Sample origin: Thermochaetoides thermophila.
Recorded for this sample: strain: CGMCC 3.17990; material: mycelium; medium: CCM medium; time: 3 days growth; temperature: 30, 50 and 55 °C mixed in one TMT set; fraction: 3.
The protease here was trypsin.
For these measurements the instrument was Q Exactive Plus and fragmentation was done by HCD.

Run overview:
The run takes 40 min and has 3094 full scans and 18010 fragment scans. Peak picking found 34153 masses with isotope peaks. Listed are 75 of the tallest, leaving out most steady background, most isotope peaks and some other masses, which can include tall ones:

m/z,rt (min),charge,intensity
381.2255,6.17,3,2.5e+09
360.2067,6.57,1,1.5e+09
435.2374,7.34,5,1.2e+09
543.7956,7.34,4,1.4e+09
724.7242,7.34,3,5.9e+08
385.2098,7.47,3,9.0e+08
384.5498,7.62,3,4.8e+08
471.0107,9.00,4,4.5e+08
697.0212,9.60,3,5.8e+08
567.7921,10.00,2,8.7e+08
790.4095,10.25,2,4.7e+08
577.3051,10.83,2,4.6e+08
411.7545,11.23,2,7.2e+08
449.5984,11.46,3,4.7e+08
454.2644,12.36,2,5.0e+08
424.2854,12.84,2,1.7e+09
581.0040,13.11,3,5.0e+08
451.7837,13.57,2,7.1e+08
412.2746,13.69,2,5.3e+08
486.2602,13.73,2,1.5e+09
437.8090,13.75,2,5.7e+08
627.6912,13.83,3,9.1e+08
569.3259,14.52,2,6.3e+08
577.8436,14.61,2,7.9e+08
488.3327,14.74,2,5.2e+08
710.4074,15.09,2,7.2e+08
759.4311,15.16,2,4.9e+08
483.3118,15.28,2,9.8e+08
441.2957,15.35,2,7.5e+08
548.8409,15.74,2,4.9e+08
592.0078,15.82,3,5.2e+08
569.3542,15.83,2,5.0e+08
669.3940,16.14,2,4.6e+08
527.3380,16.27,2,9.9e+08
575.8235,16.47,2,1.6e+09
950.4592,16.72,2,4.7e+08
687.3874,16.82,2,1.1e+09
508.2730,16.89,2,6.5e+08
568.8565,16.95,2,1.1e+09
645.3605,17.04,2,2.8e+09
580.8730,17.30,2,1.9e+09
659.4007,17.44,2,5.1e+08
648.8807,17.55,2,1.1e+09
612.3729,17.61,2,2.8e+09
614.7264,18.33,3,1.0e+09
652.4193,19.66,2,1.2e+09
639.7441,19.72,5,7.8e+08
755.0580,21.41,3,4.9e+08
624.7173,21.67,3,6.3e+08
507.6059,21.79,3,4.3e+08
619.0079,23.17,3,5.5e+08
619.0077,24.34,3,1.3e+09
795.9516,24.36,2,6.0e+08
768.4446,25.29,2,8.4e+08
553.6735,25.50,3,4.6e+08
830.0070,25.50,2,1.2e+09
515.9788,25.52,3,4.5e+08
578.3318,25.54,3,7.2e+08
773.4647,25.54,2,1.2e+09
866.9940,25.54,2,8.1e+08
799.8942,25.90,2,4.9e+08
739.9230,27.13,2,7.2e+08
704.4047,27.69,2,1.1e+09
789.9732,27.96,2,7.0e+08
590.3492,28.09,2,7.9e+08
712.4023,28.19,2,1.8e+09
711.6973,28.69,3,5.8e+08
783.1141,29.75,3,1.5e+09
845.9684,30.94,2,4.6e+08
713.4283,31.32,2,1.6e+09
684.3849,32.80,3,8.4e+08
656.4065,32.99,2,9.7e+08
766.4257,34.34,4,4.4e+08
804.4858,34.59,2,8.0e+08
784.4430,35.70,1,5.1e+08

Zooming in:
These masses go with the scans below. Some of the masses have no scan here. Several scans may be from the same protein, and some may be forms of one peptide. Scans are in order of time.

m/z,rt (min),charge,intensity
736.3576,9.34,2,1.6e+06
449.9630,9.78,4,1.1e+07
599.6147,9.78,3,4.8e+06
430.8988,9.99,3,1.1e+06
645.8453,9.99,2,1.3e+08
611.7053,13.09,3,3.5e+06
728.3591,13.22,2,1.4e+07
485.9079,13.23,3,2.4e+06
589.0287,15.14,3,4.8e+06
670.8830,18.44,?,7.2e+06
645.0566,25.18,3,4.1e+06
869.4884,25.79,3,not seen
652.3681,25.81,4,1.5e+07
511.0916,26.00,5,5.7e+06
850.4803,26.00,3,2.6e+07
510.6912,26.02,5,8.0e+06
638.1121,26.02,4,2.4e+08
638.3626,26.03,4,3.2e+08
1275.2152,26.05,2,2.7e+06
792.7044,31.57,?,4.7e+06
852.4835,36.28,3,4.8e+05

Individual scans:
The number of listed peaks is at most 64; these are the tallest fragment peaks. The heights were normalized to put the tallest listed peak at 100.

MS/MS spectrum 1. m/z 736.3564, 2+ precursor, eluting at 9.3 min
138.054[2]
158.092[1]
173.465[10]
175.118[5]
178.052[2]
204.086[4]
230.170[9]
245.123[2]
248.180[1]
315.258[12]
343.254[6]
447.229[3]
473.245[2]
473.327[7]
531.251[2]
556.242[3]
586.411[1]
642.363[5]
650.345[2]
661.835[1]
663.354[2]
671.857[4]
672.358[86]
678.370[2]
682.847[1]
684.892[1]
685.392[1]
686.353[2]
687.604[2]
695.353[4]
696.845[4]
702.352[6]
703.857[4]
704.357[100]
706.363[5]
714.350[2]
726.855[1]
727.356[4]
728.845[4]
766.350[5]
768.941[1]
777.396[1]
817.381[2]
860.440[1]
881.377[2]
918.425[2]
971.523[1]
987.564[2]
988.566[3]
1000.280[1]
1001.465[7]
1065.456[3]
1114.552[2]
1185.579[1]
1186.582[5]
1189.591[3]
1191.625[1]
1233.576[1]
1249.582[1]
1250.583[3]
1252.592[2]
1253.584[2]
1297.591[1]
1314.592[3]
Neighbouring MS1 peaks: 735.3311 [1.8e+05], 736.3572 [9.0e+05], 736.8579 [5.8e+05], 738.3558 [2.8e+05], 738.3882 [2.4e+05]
Likeliest peptide: [TMT6plex]-IM[Oxidation]TDAM[Oxidation]TGQSR - 90%
Matched peaks: {"704.357": "parent-CH4SO++", "315.258": "a1", "230.170": "intact tag", "702.352": "y7-CH4SO", "343.254": "b1", "642.363": "b4-CH4SO", "706.363": "b4", "766.350": "y7", "175.118": "y1", "727.356": "parent-H2O++", "1065.456": "y10-CH4SO", "447.229": "y4", "881.377": "y8", "531.251": "y5-NH3", "245.123": "y2-NH3", "678.370": "a4", "918.425": "y9-CH4SO", "817.381": "y8-CH4SO", "860.440": "b6-CH4SO", "1297.591": "b10", "158.092": "y1-NH3", "777.396": "b5"}

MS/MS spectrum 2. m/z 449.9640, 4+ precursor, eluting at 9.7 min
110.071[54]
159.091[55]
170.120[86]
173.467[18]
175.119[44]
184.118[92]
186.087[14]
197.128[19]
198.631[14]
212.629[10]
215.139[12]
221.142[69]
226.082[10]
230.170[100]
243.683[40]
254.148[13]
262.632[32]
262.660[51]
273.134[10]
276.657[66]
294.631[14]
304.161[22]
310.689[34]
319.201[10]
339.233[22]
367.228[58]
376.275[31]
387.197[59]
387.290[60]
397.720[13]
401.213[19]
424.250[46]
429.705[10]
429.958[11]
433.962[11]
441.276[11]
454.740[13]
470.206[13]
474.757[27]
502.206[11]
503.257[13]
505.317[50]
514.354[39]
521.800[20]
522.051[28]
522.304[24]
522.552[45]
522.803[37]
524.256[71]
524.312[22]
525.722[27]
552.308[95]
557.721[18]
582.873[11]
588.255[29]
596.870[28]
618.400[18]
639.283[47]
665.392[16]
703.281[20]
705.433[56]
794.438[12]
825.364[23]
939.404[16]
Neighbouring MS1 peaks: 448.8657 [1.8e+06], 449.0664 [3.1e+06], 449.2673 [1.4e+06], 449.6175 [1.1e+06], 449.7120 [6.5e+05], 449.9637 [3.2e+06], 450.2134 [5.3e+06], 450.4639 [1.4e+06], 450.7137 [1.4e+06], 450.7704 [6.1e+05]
Likeliest peptide: [TMT6plex]-HGQIENWDHM[Oxidation]ER - 99%
Matched peaks: {"230.170": "intact tag", "552.308": "b3", "184.118": "b1++", "524.256": "y4-CH4SO", "276.657": "b3++", "387.197": "y3-CH4SO", "367.228": "b1", "159.091": "immonium W", "110.071": "immonium H", "639.283": "y5-CH4SO", "424.250": "b2", "175.119": "y1", "262.632": "y4-CH4SO++", "588.255": "y4", "825.364": "y6-CH4SO", "524.312": "a3", "304.161": "y2", "339.233": "a1", "703.281": "y5", "557.721": "y8-H2O++", "665.392": "b4", "939.404": "y7-CH4SO", "294.631": "y4++", "470.206": "y7-CH4SO++", "397.720": "b5++", "454.740": "b6++", "794.438": "b5", "502.206": "y7++", "433.962": "parent-CH4SO++++", "212.629": "b2++"}

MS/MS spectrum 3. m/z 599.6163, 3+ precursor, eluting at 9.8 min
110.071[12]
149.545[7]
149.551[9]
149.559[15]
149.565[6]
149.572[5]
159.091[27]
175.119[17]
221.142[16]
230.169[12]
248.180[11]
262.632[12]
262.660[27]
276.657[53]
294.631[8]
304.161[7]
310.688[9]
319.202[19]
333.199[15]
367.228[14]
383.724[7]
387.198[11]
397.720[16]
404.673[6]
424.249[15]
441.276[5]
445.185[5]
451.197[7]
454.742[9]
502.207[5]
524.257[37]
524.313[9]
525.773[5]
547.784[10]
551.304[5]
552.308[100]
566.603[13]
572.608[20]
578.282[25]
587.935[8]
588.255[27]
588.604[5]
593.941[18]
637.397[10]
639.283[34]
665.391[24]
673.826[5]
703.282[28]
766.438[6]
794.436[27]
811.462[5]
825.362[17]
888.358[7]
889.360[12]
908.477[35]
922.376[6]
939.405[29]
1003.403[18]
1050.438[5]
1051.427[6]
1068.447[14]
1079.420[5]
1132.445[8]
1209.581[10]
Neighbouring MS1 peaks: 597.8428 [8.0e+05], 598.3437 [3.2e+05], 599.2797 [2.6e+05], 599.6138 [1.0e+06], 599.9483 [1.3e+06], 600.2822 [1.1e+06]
The same neutral mass as scan 2, at another charge and at about the same time. Shared peaks include that scan's b5++, b6++, y1, y2, y4, y4++, y5 and y7++.
Likeliest peptide: [TMT6plex]-HGQIENWDHM[Oxidation]ER - 99%
Matched peaks: {"552.308": "b3", "276.657": "b3++", "524.257": "y4-CH4SO", "908.477": "b6", "639.283": "y5-CH4SO", "939.405": "y7-CH4SO", "703.282": "y5", "159.091": "immonium W", "588.255": "y4", "794.436": "b5", "578.282": "parent-CH4SO+++", "665.391": "b4", "593.941": "parent-NH3+++", "1003.403": "y7", "175.119": "y1", "825.362": "y6-CH4SO", "397.720": "b5++", "333.199": "b4++", "424.249": "b2", "1068.447": "y8-CH4SO", "367.228": "b1", "889.360": "y6", "262.632": "y4-CH4SO++", "110.071": "immonium H", "230.169": "intact tag", "387.198": "y3-CH4SO", "1209.581": "b8", "547.784": "b7++", "637.397": "a4", "454.742": "b6++", "524.313": "a3", "294.631": "y4++", "1132.445": "y8", "451.197": "y3", "304.161": "y2", "766.438": "a5", "502.207": "y7++", "445.185": "y6++", "673.826": "b9++"}

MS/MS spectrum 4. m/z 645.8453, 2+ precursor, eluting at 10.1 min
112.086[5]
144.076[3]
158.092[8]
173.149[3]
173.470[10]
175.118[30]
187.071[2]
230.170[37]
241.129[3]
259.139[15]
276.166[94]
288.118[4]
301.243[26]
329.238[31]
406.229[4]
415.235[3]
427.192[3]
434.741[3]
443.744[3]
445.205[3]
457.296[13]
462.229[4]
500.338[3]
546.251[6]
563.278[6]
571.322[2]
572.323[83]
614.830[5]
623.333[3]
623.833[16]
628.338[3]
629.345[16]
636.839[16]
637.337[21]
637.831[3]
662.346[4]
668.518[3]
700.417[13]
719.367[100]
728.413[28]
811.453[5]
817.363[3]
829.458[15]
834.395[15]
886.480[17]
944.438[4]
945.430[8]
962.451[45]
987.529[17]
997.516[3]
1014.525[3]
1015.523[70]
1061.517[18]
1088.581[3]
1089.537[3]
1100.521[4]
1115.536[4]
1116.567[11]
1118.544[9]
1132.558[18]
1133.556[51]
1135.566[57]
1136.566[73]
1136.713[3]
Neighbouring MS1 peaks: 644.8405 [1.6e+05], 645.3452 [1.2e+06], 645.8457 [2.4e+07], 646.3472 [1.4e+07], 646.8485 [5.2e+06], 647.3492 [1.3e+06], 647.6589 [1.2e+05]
Likeliest peptide: [TMT6plex]-VQDGVTGETR - 99%
Matched peaks: {"719.367": "y7", "276.166": "y2", "572.323": "b3", "1015.523": "b8", "962.451": "y9", "230.170": "intact tag", "329.238": "b1", "175.118": "y1", "728.413": "b5", "301.243": "a1", "637.337": "parent-NH3++", "886.480": "b7", "987.529": "a8", "629.345": "b4", "636.839": "parent-H2O++", "829.458": "b6", "259.139": "y2-NH3", "834.395": "y8", "457.296": "b2", "700.417": "a5", "1116.567": "b9", "945.430": "y9-NH3", "158.092": "y1-NH3", "563.278": "y5", "546.251": "y5-NH3", "112.086": "immonium R-NH3", "811.453": "b6-H2O", "288.118": "int(TGE)", "462.229": "y4", "944.438": "y9-H2O", "662.346": "y6", "445.205": "y4-NH3", "1088.581": "a9", "997.516": "b8-H2O", "817.363": "y8-NH3", "187.071": "int(GE)"}

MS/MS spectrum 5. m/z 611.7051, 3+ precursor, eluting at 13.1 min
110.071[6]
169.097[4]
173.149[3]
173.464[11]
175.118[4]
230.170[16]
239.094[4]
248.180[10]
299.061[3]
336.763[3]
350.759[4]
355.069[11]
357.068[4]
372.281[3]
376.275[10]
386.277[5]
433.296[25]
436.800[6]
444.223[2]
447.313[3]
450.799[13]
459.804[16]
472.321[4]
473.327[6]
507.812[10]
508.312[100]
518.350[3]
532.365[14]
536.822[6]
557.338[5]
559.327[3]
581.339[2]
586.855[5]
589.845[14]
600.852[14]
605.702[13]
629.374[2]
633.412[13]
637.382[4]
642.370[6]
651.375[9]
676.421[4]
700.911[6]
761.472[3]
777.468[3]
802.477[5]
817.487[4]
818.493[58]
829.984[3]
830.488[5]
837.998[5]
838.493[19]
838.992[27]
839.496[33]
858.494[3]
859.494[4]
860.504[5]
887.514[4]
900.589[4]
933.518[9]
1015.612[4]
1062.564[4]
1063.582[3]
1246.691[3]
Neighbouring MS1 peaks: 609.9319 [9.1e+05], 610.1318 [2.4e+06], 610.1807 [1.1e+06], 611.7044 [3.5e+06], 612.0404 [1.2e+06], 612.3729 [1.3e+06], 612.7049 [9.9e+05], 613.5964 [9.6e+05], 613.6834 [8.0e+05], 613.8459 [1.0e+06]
Likeliest peptide: [TMT6plex]-K[TMT6plex]LAEN[Deamidated]GQTVGK[TMT6plex] - 99%
Matched peaks: {"508.312": "b5++", "818.493": "y6", "433.296": "y2", "230.170": "intact tag", "600.852": "b7++", "532.365": "y3", "605.702": "parent-H2O+++", "633.412": "y4", "450.799": "b4++", "376.275": "y1", "933.518": "y7", "651.375": "b8++", "700.911": "b9++", "642.370": "b8-H2O++", "536.822": "b6++", "386.277": "b3++", "900.589": "b4", "1015.612": "b5", "350.759": "b2++", "1062.564": "y8", "1246.691": "y10", "761.472": "y5"}

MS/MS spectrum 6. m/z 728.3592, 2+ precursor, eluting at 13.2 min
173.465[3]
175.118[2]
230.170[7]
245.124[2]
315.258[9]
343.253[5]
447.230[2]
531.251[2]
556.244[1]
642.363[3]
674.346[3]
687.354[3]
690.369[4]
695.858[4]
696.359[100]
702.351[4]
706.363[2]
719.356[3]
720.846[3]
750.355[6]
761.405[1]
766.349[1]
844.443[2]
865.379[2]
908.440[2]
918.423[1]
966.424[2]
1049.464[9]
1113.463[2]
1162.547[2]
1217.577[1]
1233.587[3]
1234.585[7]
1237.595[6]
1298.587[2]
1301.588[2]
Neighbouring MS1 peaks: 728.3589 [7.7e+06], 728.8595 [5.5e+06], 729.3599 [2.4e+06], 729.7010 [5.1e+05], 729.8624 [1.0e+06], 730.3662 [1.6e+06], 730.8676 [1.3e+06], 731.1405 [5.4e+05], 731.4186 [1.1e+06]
Against scan 1, the neutral mass is about 15.99 Da lighter. Shared peaks include that scan's b1, b4, y1 and y4. Shifted by that mass: scan 1's y7 to 750.355, y8 to 865.379.
Likeliest peptide: [TMT6plex]-IM[Oxidation]TDAMTGQSR - 90% / [TMT6plex]-IMTDAM[Oxidation]TGQSR - 10%
The site of the modification is ambiguous.
Matched peaks (top candidate): {"696.359": "parent-CH4SO++", "315.258": "a1", "1049.464": "y10-CH4SO", "230.170": "intact tag", "750.355": "y7", "343.253": "b1", "642.363": "b4-CH4SO", "719.356": "parent-H2O++", "865.379": "y8", "175.118": "y1", "844.443": "b6-CH4SO", "447.230": "y4", "1113.463": "y10", "706.363": "b4", "245.124": "y2-NH3", "531.251": "y5-NH3", "908.440": "b6", "966.424": "y9"}

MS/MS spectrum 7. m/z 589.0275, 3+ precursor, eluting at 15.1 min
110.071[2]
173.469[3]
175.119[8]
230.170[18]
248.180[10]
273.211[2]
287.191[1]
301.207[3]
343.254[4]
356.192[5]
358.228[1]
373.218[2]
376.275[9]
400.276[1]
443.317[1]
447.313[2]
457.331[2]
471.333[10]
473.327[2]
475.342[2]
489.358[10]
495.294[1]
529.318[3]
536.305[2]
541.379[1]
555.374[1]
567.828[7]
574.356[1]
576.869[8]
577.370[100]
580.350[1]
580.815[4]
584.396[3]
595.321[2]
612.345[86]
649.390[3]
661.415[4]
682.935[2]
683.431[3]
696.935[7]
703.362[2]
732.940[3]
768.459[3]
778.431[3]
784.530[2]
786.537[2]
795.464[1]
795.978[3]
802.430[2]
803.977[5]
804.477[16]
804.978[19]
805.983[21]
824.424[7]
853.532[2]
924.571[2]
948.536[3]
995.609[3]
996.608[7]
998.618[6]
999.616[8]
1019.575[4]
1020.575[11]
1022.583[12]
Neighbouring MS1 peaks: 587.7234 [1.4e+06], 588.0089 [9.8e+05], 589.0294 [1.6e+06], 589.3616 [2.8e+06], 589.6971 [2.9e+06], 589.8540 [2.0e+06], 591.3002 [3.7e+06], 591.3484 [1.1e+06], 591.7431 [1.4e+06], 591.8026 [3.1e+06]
Likeliest peptide: [TMT6plex]-AGIIK[TMT6plex]PDPAAPTR - 99%
Matched peaks: {"577.370": "b7++", "612.345": "y6", "230.170": "intact tag", "471.333": "b5++", "175.119": "y1", "696.935": "b10++", "824.424": "y8", "356.192": "y3-NH3", "661.415": "b9++", "732.940": "y12++", "301.207": "b1", "795.978": "b12++", "584.396": "b4", "683.431": "int(IK[TMT6plex]PD)", "595.321": "y6-NH3", "373.218": "y3", "273.211": "a1", "443.317": "a3", "358.228": "b2"}

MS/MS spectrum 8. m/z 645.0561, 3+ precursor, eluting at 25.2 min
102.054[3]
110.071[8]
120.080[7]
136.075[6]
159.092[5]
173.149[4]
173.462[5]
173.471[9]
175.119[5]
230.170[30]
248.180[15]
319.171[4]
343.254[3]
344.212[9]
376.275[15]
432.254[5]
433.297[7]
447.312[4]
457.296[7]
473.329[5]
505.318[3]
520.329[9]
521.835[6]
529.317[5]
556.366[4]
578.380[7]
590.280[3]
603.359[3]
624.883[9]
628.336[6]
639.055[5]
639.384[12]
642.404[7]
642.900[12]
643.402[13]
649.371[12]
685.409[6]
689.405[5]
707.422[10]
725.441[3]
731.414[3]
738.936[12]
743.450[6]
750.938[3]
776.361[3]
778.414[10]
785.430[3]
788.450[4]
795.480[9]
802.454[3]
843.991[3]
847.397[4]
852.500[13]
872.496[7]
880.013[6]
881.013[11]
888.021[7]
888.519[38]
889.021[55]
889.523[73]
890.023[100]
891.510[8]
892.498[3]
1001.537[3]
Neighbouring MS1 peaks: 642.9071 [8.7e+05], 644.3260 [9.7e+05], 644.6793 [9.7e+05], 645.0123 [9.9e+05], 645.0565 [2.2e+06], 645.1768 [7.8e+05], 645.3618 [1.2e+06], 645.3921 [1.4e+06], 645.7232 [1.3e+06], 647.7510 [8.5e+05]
Likeliest peptide: [TMT6plex]-NIVEK[TMT6plex]LEESGK[TMT6plex] - 99%
Matched peaks: {"230.170": "intact tag", "376.275": "y1", "643.402": "b7++ 13C", "642.900": "b7++", "639.384": "parent-NH3+++", "738.936": "y9++", "649.371": "y4", "778.414": "y5", "707.422": "b8++", "520.329": "y3", "624.883": "y7++", "344.212": "b1", "795.480": "y10++", "457.296": "b2", "433.297": "y2", "578.380": "b6++", "521.835": "b5++", "685.409": "b4", "639.055": "parent-H2O+++", "689.405": "y8++", "556.366": "b3", "750.938": "b9++", "102.054": "immonium E"}

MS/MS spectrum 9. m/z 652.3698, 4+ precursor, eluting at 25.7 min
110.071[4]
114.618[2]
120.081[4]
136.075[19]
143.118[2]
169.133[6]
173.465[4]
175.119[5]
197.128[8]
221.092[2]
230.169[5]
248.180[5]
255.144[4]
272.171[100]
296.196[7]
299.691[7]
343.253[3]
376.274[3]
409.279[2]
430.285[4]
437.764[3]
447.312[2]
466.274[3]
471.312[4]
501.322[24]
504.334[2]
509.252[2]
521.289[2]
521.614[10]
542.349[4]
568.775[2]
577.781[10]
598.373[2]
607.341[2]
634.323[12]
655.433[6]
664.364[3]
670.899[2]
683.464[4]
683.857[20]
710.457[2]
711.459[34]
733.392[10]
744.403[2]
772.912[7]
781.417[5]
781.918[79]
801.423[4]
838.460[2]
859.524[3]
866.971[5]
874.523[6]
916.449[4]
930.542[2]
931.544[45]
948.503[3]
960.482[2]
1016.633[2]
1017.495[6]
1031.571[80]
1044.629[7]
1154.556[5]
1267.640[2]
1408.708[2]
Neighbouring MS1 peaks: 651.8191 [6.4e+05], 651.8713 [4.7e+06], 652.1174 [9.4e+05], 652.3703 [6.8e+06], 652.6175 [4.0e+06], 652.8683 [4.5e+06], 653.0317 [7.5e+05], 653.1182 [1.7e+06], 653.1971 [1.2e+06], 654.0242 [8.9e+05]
Likeliest peptide: [TMT6plex]-SIAPLYGIPVVLHTDH[Carbamidomethyl]C[Carbamidomethyl]AK[TMT6plex] - 60% / [TMT6plex]-SIAPLYGIPVVLHTD[Carbamidomethyl]HC[Carbamidomethyl]AK[TMT6plex] - 15%
The site of the modification is ambiguous.
Matched peaks (top candidate): {"781.918": "y11++", "931.544": "b7", "711.459": "b5", "501.322": "b3", "683.857": "y9++", "136.075": "immonium Y", "634.323": "y8++", "577.781": "y7++", "733.392": "y10++", "521.614": "y11+++", "197.128": "int(PV)", "772.912": "y11-H2O++", "1044.629": "b8", "296.196": "int(PVV)", "1017.495": "y6", "169.133": "int(PV-CO)", "874.523": "b6", "866.971": "y13++", "1154.556": "y7", "230.169": "intact tag", "430.285": "b2", "801.423": "y4", "683.464": "a5", "110.071": "immonium H", "916.449": "y5", "376.274": "y1", "948.503": "y14++", "509.252": "y6++", "1016.633": "a8", "221.092": "int(YG)", "568.775": "y7-H2O++", "744.403": "b18+++", "598.373": "b4", "409.279": "int(IPVV)", "1267.640": "y8", "838.460": "y12++", "447.312": "y2", "607.341": "y3"}

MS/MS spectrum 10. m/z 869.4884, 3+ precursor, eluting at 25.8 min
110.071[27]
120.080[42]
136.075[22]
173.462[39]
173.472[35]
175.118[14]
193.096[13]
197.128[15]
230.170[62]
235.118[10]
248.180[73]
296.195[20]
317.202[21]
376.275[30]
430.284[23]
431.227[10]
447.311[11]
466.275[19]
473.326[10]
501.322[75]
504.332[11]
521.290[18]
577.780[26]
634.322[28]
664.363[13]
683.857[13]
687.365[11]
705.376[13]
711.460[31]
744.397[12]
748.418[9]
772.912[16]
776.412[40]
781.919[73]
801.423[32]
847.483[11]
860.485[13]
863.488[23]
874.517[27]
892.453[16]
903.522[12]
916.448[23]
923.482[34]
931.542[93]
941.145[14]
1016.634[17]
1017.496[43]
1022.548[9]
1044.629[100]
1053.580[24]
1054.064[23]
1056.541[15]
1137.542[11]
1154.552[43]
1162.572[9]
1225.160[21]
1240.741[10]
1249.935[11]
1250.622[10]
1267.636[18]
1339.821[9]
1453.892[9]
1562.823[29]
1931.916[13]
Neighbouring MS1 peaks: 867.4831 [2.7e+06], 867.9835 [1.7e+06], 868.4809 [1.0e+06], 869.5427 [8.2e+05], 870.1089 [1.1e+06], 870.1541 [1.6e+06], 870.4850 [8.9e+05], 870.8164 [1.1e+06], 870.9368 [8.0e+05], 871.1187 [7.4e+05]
Likeliest peptide: [TMT6plex]-SIAPLYGIPVVLHTDH[Carbamidomethyl]C[Carbamidomethyl]AK[TMT6plex] - 25%
Matched peaks: {"1044.629": "b8", "931.542": "b7", "501.322": "b3", "781.919": "y11++", "230.170": "intact tag", "1154.552": "y7", "1017.496": "y6", "801.423": "y4", "711.460": "b5", "376.275": "y1", "1562.823": "y11", "634.322": "y8++", "110.071": "immonium H", "874.517": "b6", "577.780": "y7++", "1053.580": "y16++", "863.488": "parent-H2O+++", "430.284": "b2", "916.448": "y5", "136.075": "immonium Y", "317.202": "b1", "296.195": "int(PVV)", "1267.636": "y8", "1016.634": "a8", "772.912": "y11-H2O++", "197.128": "int(PV)", "683.857": "y9++", "903.522": "b15++", "447.311": "y2", "473.326": "a3", "1240.741": "b10", "431.227": "int(PLYG)", "1250.622": "y8-NH3", "1339.821": "b11"}

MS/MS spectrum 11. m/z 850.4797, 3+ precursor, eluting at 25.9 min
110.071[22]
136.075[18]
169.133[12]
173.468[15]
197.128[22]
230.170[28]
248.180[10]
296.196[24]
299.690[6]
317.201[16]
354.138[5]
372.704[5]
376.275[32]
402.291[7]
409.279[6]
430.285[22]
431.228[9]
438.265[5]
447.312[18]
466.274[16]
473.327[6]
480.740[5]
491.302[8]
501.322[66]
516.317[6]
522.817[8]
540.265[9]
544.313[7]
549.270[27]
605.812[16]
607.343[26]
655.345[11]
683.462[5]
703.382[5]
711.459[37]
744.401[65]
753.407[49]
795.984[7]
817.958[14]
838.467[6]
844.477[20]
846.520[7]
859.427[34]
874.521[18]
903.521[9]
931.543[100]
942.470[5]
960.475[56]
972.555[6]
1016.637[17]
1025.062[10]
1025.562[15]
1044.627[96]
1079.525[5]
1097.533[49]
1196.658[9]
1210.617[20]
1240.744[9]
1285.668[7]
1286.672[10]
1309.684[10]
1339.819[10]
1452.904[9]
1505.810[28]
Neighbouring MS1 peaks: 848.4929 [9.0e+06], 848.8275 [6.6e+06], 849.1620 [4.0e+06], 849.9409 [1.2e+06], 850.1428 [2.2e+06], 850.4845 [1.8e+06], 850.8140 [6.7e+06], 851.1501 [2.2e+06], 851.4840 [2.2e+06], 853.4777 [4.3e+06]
Likeliest peptide: [TMT6plex]-SIAPLYGIPVVLHTDHC[Carbamidomethyl]AK[TMT6plex] - 99%
Matched peaks: {"931.543": "b7", "1044.627": "b8", "501.322": "b3", "744.401": "y4", "960.475": "y6", "1097.533": "y7", "753.407": "y11++", "711.459": "b5", "859.427": "y5", "376.275": "y1", "230.170": "intact tag", "1505.810": "y11", "549.270": "y7++", "607.343": "y3", "296.196": "int(PVV)", "197.128": "int(PV)", "430.285": "b2", "110.071": "immonium H", "844.477": "parent-H2O+++", "1210.617": "y8", "874.521": "b6", "136.075": "immonium Y", "447.312": "y2", "1016.637": "a8", "605.812": "y8++", "317.201": "b1", "1025.562": "y16++ 13C", "169.133": "int(PV-CO)", "655.345": "y9++", "1309.684": "y9", "1339.819": "b11", "1025.062": "y16++", "431.228": "int(PLYG)", "1240.744": "b10", "1452.904": "b12", "540.265": "y7-H2O++", "903.521": "b15++", "402.291": "a2", "544.313": "int(PLYGI)", "838.467": "y13++", "409.279": "int(IPVV)", "473.327": "a3", "683.462": "a5", "1079.525": "y7-H2O", "480.740": "y6++", "354.138": "int(HTD)", "942.470": "y6-H2O", "372.704": "y4++"}

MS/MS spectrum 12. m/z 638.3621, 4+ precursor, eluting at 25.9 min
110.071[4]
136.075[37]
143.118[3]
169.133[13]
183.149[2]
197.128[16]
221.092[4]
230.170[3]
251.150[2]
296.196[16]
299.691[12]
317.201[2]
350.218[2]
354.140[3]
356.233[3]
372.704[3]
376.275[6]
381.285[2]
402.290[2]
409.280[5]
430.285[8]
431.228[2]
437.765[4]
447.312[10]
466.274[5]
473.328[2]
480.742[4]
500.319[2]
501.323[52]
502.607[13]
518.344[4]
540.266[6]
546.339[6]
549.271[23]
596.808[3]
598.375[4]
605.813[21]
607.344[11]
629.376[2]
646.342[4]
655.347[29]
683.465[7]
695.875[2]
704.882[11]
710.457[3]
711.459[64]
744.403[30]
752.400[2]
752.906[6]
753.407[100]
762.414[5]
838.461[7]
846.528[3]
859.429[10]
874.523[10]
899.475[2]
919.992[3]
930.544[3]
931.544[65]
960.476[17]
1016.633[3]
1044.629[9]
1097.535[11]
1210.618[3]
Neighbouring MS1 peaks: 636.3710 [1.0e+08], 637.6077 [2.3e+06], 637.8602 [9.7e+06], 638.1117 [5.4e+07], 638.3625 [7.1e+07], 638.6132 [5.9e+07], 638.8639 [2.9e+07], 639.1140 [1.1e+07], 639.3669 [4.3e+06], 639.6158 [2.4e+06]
Likeliest peptide: [TMT6plex]-SIAPLYGIPVVLHTDHC[Carbamidomethyl]AK[TMT6plex] via the M+1 peak - 99%
Matched peaks: {"753.407": "y11++", "931.544": "b7", "711.459": "b5", "501.323": "b3", "136.075": "immonium Y", "744.403": "y4", "655.347": "y9++", "549.271": "y7++", "605.813": "y8++", "960.476": "y6", "296.196": "int(PVV)", "197.128": "int(PV)", "169.133": "int(PV-CO)", "502.607": "y11+++", "607.344": "y3", "704.882": "y10++", "1097.535": "y7", "859.429": "y5", "447.312": "y2", "874.523": "b6", "1044.629": "b8", "430.285": "b2", "683.465": "a5", "838.461": "y13++", "540.266": "y7-H2O++", "376.275": "y1", "546.339": "int(PVVLH)", "409.280": "int(IPVV)", "110.071": "immonium H", "646.342": "y9-H2O++", "221.092": "int(YG)", "480.742": "y6++", "598.375": "b4", "1210.618": "y8", "596.808": "y8-H2O++", "230.170": "intact tag", "1016.633": "a8", "372.704": "y4++", "846.528": "a6", "919.992": "y14++", "354.140": "int(HTD)", "431.228": "int(PLYG)", "251.150": "int(LH)", "350.218": "int(VLH)", "317.201": "b1", "402.290": "a2", "473.328": "a3", "695.875": "y10-H2O++"}

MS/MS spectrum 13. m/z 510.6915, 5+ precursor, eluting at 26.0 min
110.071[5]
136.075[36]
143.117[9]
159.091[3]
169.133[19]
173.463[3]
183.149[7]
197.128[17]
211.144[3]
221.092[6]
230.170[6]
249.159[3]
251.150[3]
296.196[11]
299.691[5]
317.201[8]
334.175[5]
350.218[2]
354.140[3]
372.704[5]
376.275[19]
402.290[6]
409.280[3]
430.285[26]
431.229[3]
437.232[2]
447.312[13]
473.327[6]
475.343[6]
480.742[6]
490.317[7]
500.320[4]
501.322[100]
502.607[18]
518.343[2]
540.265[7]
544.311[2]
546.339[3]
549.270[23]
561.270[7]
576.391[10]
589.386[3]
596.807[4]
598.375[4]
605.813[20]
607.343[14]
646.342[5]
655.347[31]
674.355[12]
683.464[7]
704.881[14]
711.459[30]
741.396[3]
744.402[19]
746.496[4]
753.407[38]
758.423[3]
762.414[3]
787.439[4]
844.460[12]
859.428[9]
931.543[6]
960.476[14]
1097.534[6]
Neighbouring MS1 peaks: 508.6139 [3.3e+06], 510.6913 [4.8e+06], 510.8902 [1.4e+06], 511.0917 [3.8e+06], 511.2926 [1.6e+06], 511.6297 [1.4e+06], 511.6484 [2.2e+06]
The same neutral mass as scan 11, in a different charge state and at about the same time. The peaks in common include scan 11's y5, y6, y6++, y7, y7++, y8++, y9++ and y11++.
Likeliest peptide: [TMT6plex]-SIAPLYGIPVVLHTDHC[Carbamidomethyl]AK[TMT6plex] - 99%
Matched peaks: {"501.322": "b3", "753.407": "y11++", "136.075": "immonium Y", "655.347": "y9++", "711.459": "b5", "430.285": "b2", "549.270": "y7++", "605.813": "y8++", "744.402": "y4", "169.133": "int(PV-CO)", "376.275": "y1", "502.607": "y11+++", "197.128": "int(PV)", "960.476": "y6", "704.881": "y10++", "607.343": "y3", "447.312": "y2", "296.196": "int(PVV)", "859.428": "y5", "317.201": "b1", "683.464": "a5", "183.149": "int(PL-CO)", "540.265": "y7-H2O++", "402.290": "a2", "1097.534": "y7", "480.742": "y6++", "931.543": "b7", "230.170": "intact tag", "221.092": "int(YG)", "473.327": "a3", "110.071": "immonium H", "334.175": "int(LYG)", "646.342": "y9-H2O++", "372.704": "y4++", "598.375": "b4", "596.807": "y8-H2O++", "211.144": "int(PL)", "354.140": "int(HTD)", "409.280": "int(IPVV)", "546.339": "int(PVVLH)", "431.229": "int(PLYG)", "251.150": "int(LH)", "350.218": "int(VLH)", "544.311": "int(PLYGI)", "437.232": "y9+++"}

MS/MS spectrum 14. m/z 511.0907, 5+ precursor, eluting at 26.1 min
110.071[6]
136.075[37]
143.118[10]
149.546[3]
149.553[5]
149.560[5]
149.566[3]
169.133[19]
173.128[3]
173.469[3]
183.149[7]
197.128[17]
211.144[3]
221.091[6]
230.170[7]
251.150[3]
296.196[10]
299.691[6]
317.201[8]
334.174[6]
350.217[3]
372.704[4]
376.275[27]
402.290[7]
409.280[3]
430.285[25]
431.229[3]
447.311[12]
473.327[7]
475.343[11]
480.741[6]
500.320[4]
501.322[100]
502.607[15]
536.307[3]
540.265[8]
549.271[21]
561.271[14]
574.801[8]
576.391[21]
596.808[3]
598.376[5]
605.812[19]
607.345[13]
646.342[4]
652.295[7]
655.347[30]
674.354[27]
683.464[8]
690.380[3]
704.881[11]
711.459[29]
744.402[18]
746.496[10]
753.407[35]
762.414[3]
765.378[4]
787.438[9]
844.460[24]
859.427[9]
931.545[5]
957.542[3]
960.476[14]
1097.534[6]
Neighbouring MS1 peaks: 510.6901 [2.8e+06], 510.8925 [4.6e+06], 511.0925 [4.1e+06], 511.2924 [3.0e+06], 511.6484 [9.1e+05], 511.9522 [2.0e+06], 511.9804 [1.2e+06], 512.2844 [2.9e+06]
Likeliest peptide: [TMT6plex]-SIAPLYGIPVVLHTDHC[Carbamidomethyl]AK[TMT6plex] via the M+2 peak - 99%
Matched peaks: {"501.322": "b3", "136.075": "immonium Y", "753.407": "y11++", "655.347": "y9++", "711.459": "b5", "376.275": "y1", "430.285": "b2", "549.271": "y7++", "169.133": "int(PV-CO)", "605.812": "y8++", "744.402": "y4", "197.128": "int(PV)", "502.607": "y11+++", "960.476": "y6", "607.345": "y3", "447.311": "y2", "704.881": "y10++", "296.196": "int(PVV)", "859.427": "y5", "540.265": "y7-H2O++", "317.201": "b1", "683.464": "a5", "183.149": "int(PL-CO)", "230.170": "intact tag", "402.290": "a2", "473.327": "a3", "221.091": "int(YG)", "1097.534": "y7", "480.741": "y6++", "334.174": "int(LYG)", "110.071": "immonium H", "931.545": "b7", "598.376": "b4", "646.342": "y9-H2O++", "372.704": "y4++", "596.808": "y8-H2O++", "350.217": "int(VLH)", "431.229": "int(PLYG)", "211.144": "int(PL)", "251.150": "int(LH)", "409.280": "int(IPVV)"}

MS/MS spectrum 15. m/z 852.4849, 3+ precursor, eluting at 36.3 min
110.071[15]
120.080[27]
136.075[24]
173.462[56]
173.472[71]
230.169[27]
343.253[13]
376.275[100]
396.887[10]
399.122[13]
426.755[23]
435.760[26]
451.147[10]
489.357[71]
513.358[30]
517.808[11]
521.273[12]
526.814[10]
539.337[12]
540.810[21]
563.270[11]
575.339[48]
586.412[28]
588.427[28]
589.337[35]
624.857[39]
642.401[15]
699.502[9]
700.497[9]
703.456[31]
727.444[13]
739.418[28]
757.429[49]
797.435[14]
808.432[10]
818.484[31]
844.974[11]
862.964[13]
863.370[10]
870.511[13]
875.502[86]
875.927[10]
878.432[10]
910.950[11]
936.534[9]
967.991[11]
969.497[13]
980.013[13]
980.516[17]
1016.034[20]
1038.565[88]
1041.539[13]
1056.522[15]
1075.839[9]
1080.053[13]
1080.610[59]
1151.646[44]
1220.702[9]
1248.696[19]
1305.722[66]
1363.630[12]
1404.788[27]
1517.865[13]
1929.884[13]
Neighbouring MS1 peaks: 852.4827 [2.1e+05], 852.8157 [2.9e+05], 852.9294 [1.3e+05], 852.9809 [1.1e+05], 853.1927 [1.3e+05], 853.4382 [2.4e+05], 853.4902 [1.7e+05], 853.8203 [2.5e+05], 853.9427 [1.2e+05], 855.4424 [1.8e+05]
Likeliest peptide: [TMT6plex]-GILEDLN[Ammonia-loss]LPAGVIYGDDVLK[TMT6plex] - 75%
Matched peaks: {"376.275": "y1", "1038.565": "y7", "875.502": "y6", "489.357": "y2", "1305.722": "b11", "1080.610": "b8", "757.429": "b5", "1151.646": "y8", "703.456": "y4", "818.484": "y5", "513.358": "b3", "588.427": "y3", "739.418": "b5-H2O", "1404.788": "b12", "230.169": "intact tag", "136.075": "immonium Y", "1248.696": "b10", "642.401": "b4", "870.511": "b6", "1517.865": "b13", "451.147": "int(YGDD)", "1220.702": "a10"}

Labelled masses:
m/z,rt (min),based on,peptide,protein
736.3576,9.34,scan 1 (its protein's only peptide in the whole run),[TMT6plex]-IM[Oxidation]TDAM[Oxidation]TGQSR,RRM domain-containing protein (G0SC42) (rests on one peptide)
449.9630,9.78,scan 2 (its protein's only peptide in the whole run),[TMT6plex]-HGQIENWDHM[Oxidation]ER,Actin-related protein 3 (G0RXX3) (rests on one peptide)
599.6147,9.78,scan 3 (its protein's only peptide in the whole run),[TMT6plex]-HGQIENWDHM[Oxidation]ER,Actin-related protein 3 (G0RXX3) (rests on one peptide)
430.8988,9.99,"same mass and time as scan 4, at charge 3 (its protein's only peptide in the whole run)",[TMT6plex]-VQDGVTGETR,Glycogen synthase kinase 3-like protein (G0SE04) (rests on one peptide)
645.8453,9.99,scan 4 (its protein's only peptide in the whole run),[TMT6plex]-VQDGVTGETR,Glycogen synthase kinase 3-like protein (G0SE04) (rests on one peptide)
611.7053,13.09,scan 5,[TMT6plex]-K[TMT6plex]LAEN[Deamidated]GQTVGK[TMT6plex],cprA
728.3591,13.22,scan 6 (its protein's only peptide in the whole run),[TMT6plex]-IM[Oxidation]TDAMTGQSR (site uncertain),RRM domain-containing protein (G0SC42) (rests on one peptide)
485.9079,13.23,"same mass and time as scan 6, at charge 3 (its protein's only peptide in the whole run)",[TMT6plex]-IM[Oxidation]TDAMTGQSR (site uncertain),RRM domain-containing protein (G0SC42) (rests on one peptide)
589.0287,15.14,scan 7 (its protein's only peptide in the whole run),[TMT6plex]-AGIIK[TMT6plex]PDPAAPTR,Putative fork head protein (G0S6Y3) (rests on one peptide)
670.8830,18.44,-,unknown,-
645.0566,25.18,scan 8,[TMT6plex]-NIVEK[TMT6plex]LEESGK[TMT6plex],cprA
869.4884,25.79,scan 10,[TMT6plex]-SIAPLYGIPVVLHTDH[Carbamidomethyl]C[Carbamidomethyl]AK[TMT6plex] (only a guess),"Fructose-bisphosphate aldolase (G0SD09), if the peptide is right"
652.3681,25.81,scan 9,[TMT6plex]-SIAPLYGIPVVLHTDH[Carbamidomethyl]C[Carbamidomethyl]AK[TMT6plex] (uncertain),"Fructose-bisphosphate aldolase (G0SD09), if the peptide is right"
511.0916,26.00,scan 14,[TMT6plex]-SIAPLYGIPVVLHTDHC[Carbamidomethyl]AK[TMT6plex] via the M+2 peak,Fructose-bisphosphate aldolase (G0SD09)
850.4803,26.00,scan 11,[TMT6plex]-SIAPLYGIPVVLHTDHC[Carbamidomethyl]AK[TMT6plex],Fructose-bisphosphate aldolase (G0SD09)
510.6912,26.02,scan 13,[TMT6plex]-SIAPLYGIPVVLHTDHC[Carbamidomethyl]AK[TMT6plex],Fructose-bisphosphate aldolase (G0SD09)
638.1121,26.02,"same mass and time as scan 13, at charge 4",[TMT6plex]-SIAPLYGIPVVLHTDHC[Carbamidomethyl]AK[TMT6plex],Fructose-bisphosphate aldolase (G0SD09)
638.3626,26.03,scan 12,[TMT6plex]-SIAPLYGIPVVLHTDHC[Carbamidomethyl]AK[TMT6plex] via the M+1 peak,Fructose-bisphosphate aldolase (G0SD09)
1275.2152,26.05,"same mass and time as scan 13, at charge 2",[TMT6plex]-SIAPLYGIPVVLHTDHC[Carbamidomethyl]AK[TMT6plex],Fructose-bisphosphate aldolase (G0SD09)
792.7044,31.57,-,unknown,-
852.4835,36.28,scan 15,[TMT6plex]-GILEDLN[Ammonia-loss]LPAGVIYGDDVLK[TMT6plex] (uncertain),"Fructose-bisphosphate aldolase (G0SD09), if the peptide is right"

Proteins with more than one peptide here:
- Scans 5 and 8: 2 peptides of NADPH--cytochrome P450 reductase (cprA, G0S5R5, Chaetomium thermophilum). These scans cover residues 167-177 and 678-688 of its 806 residues.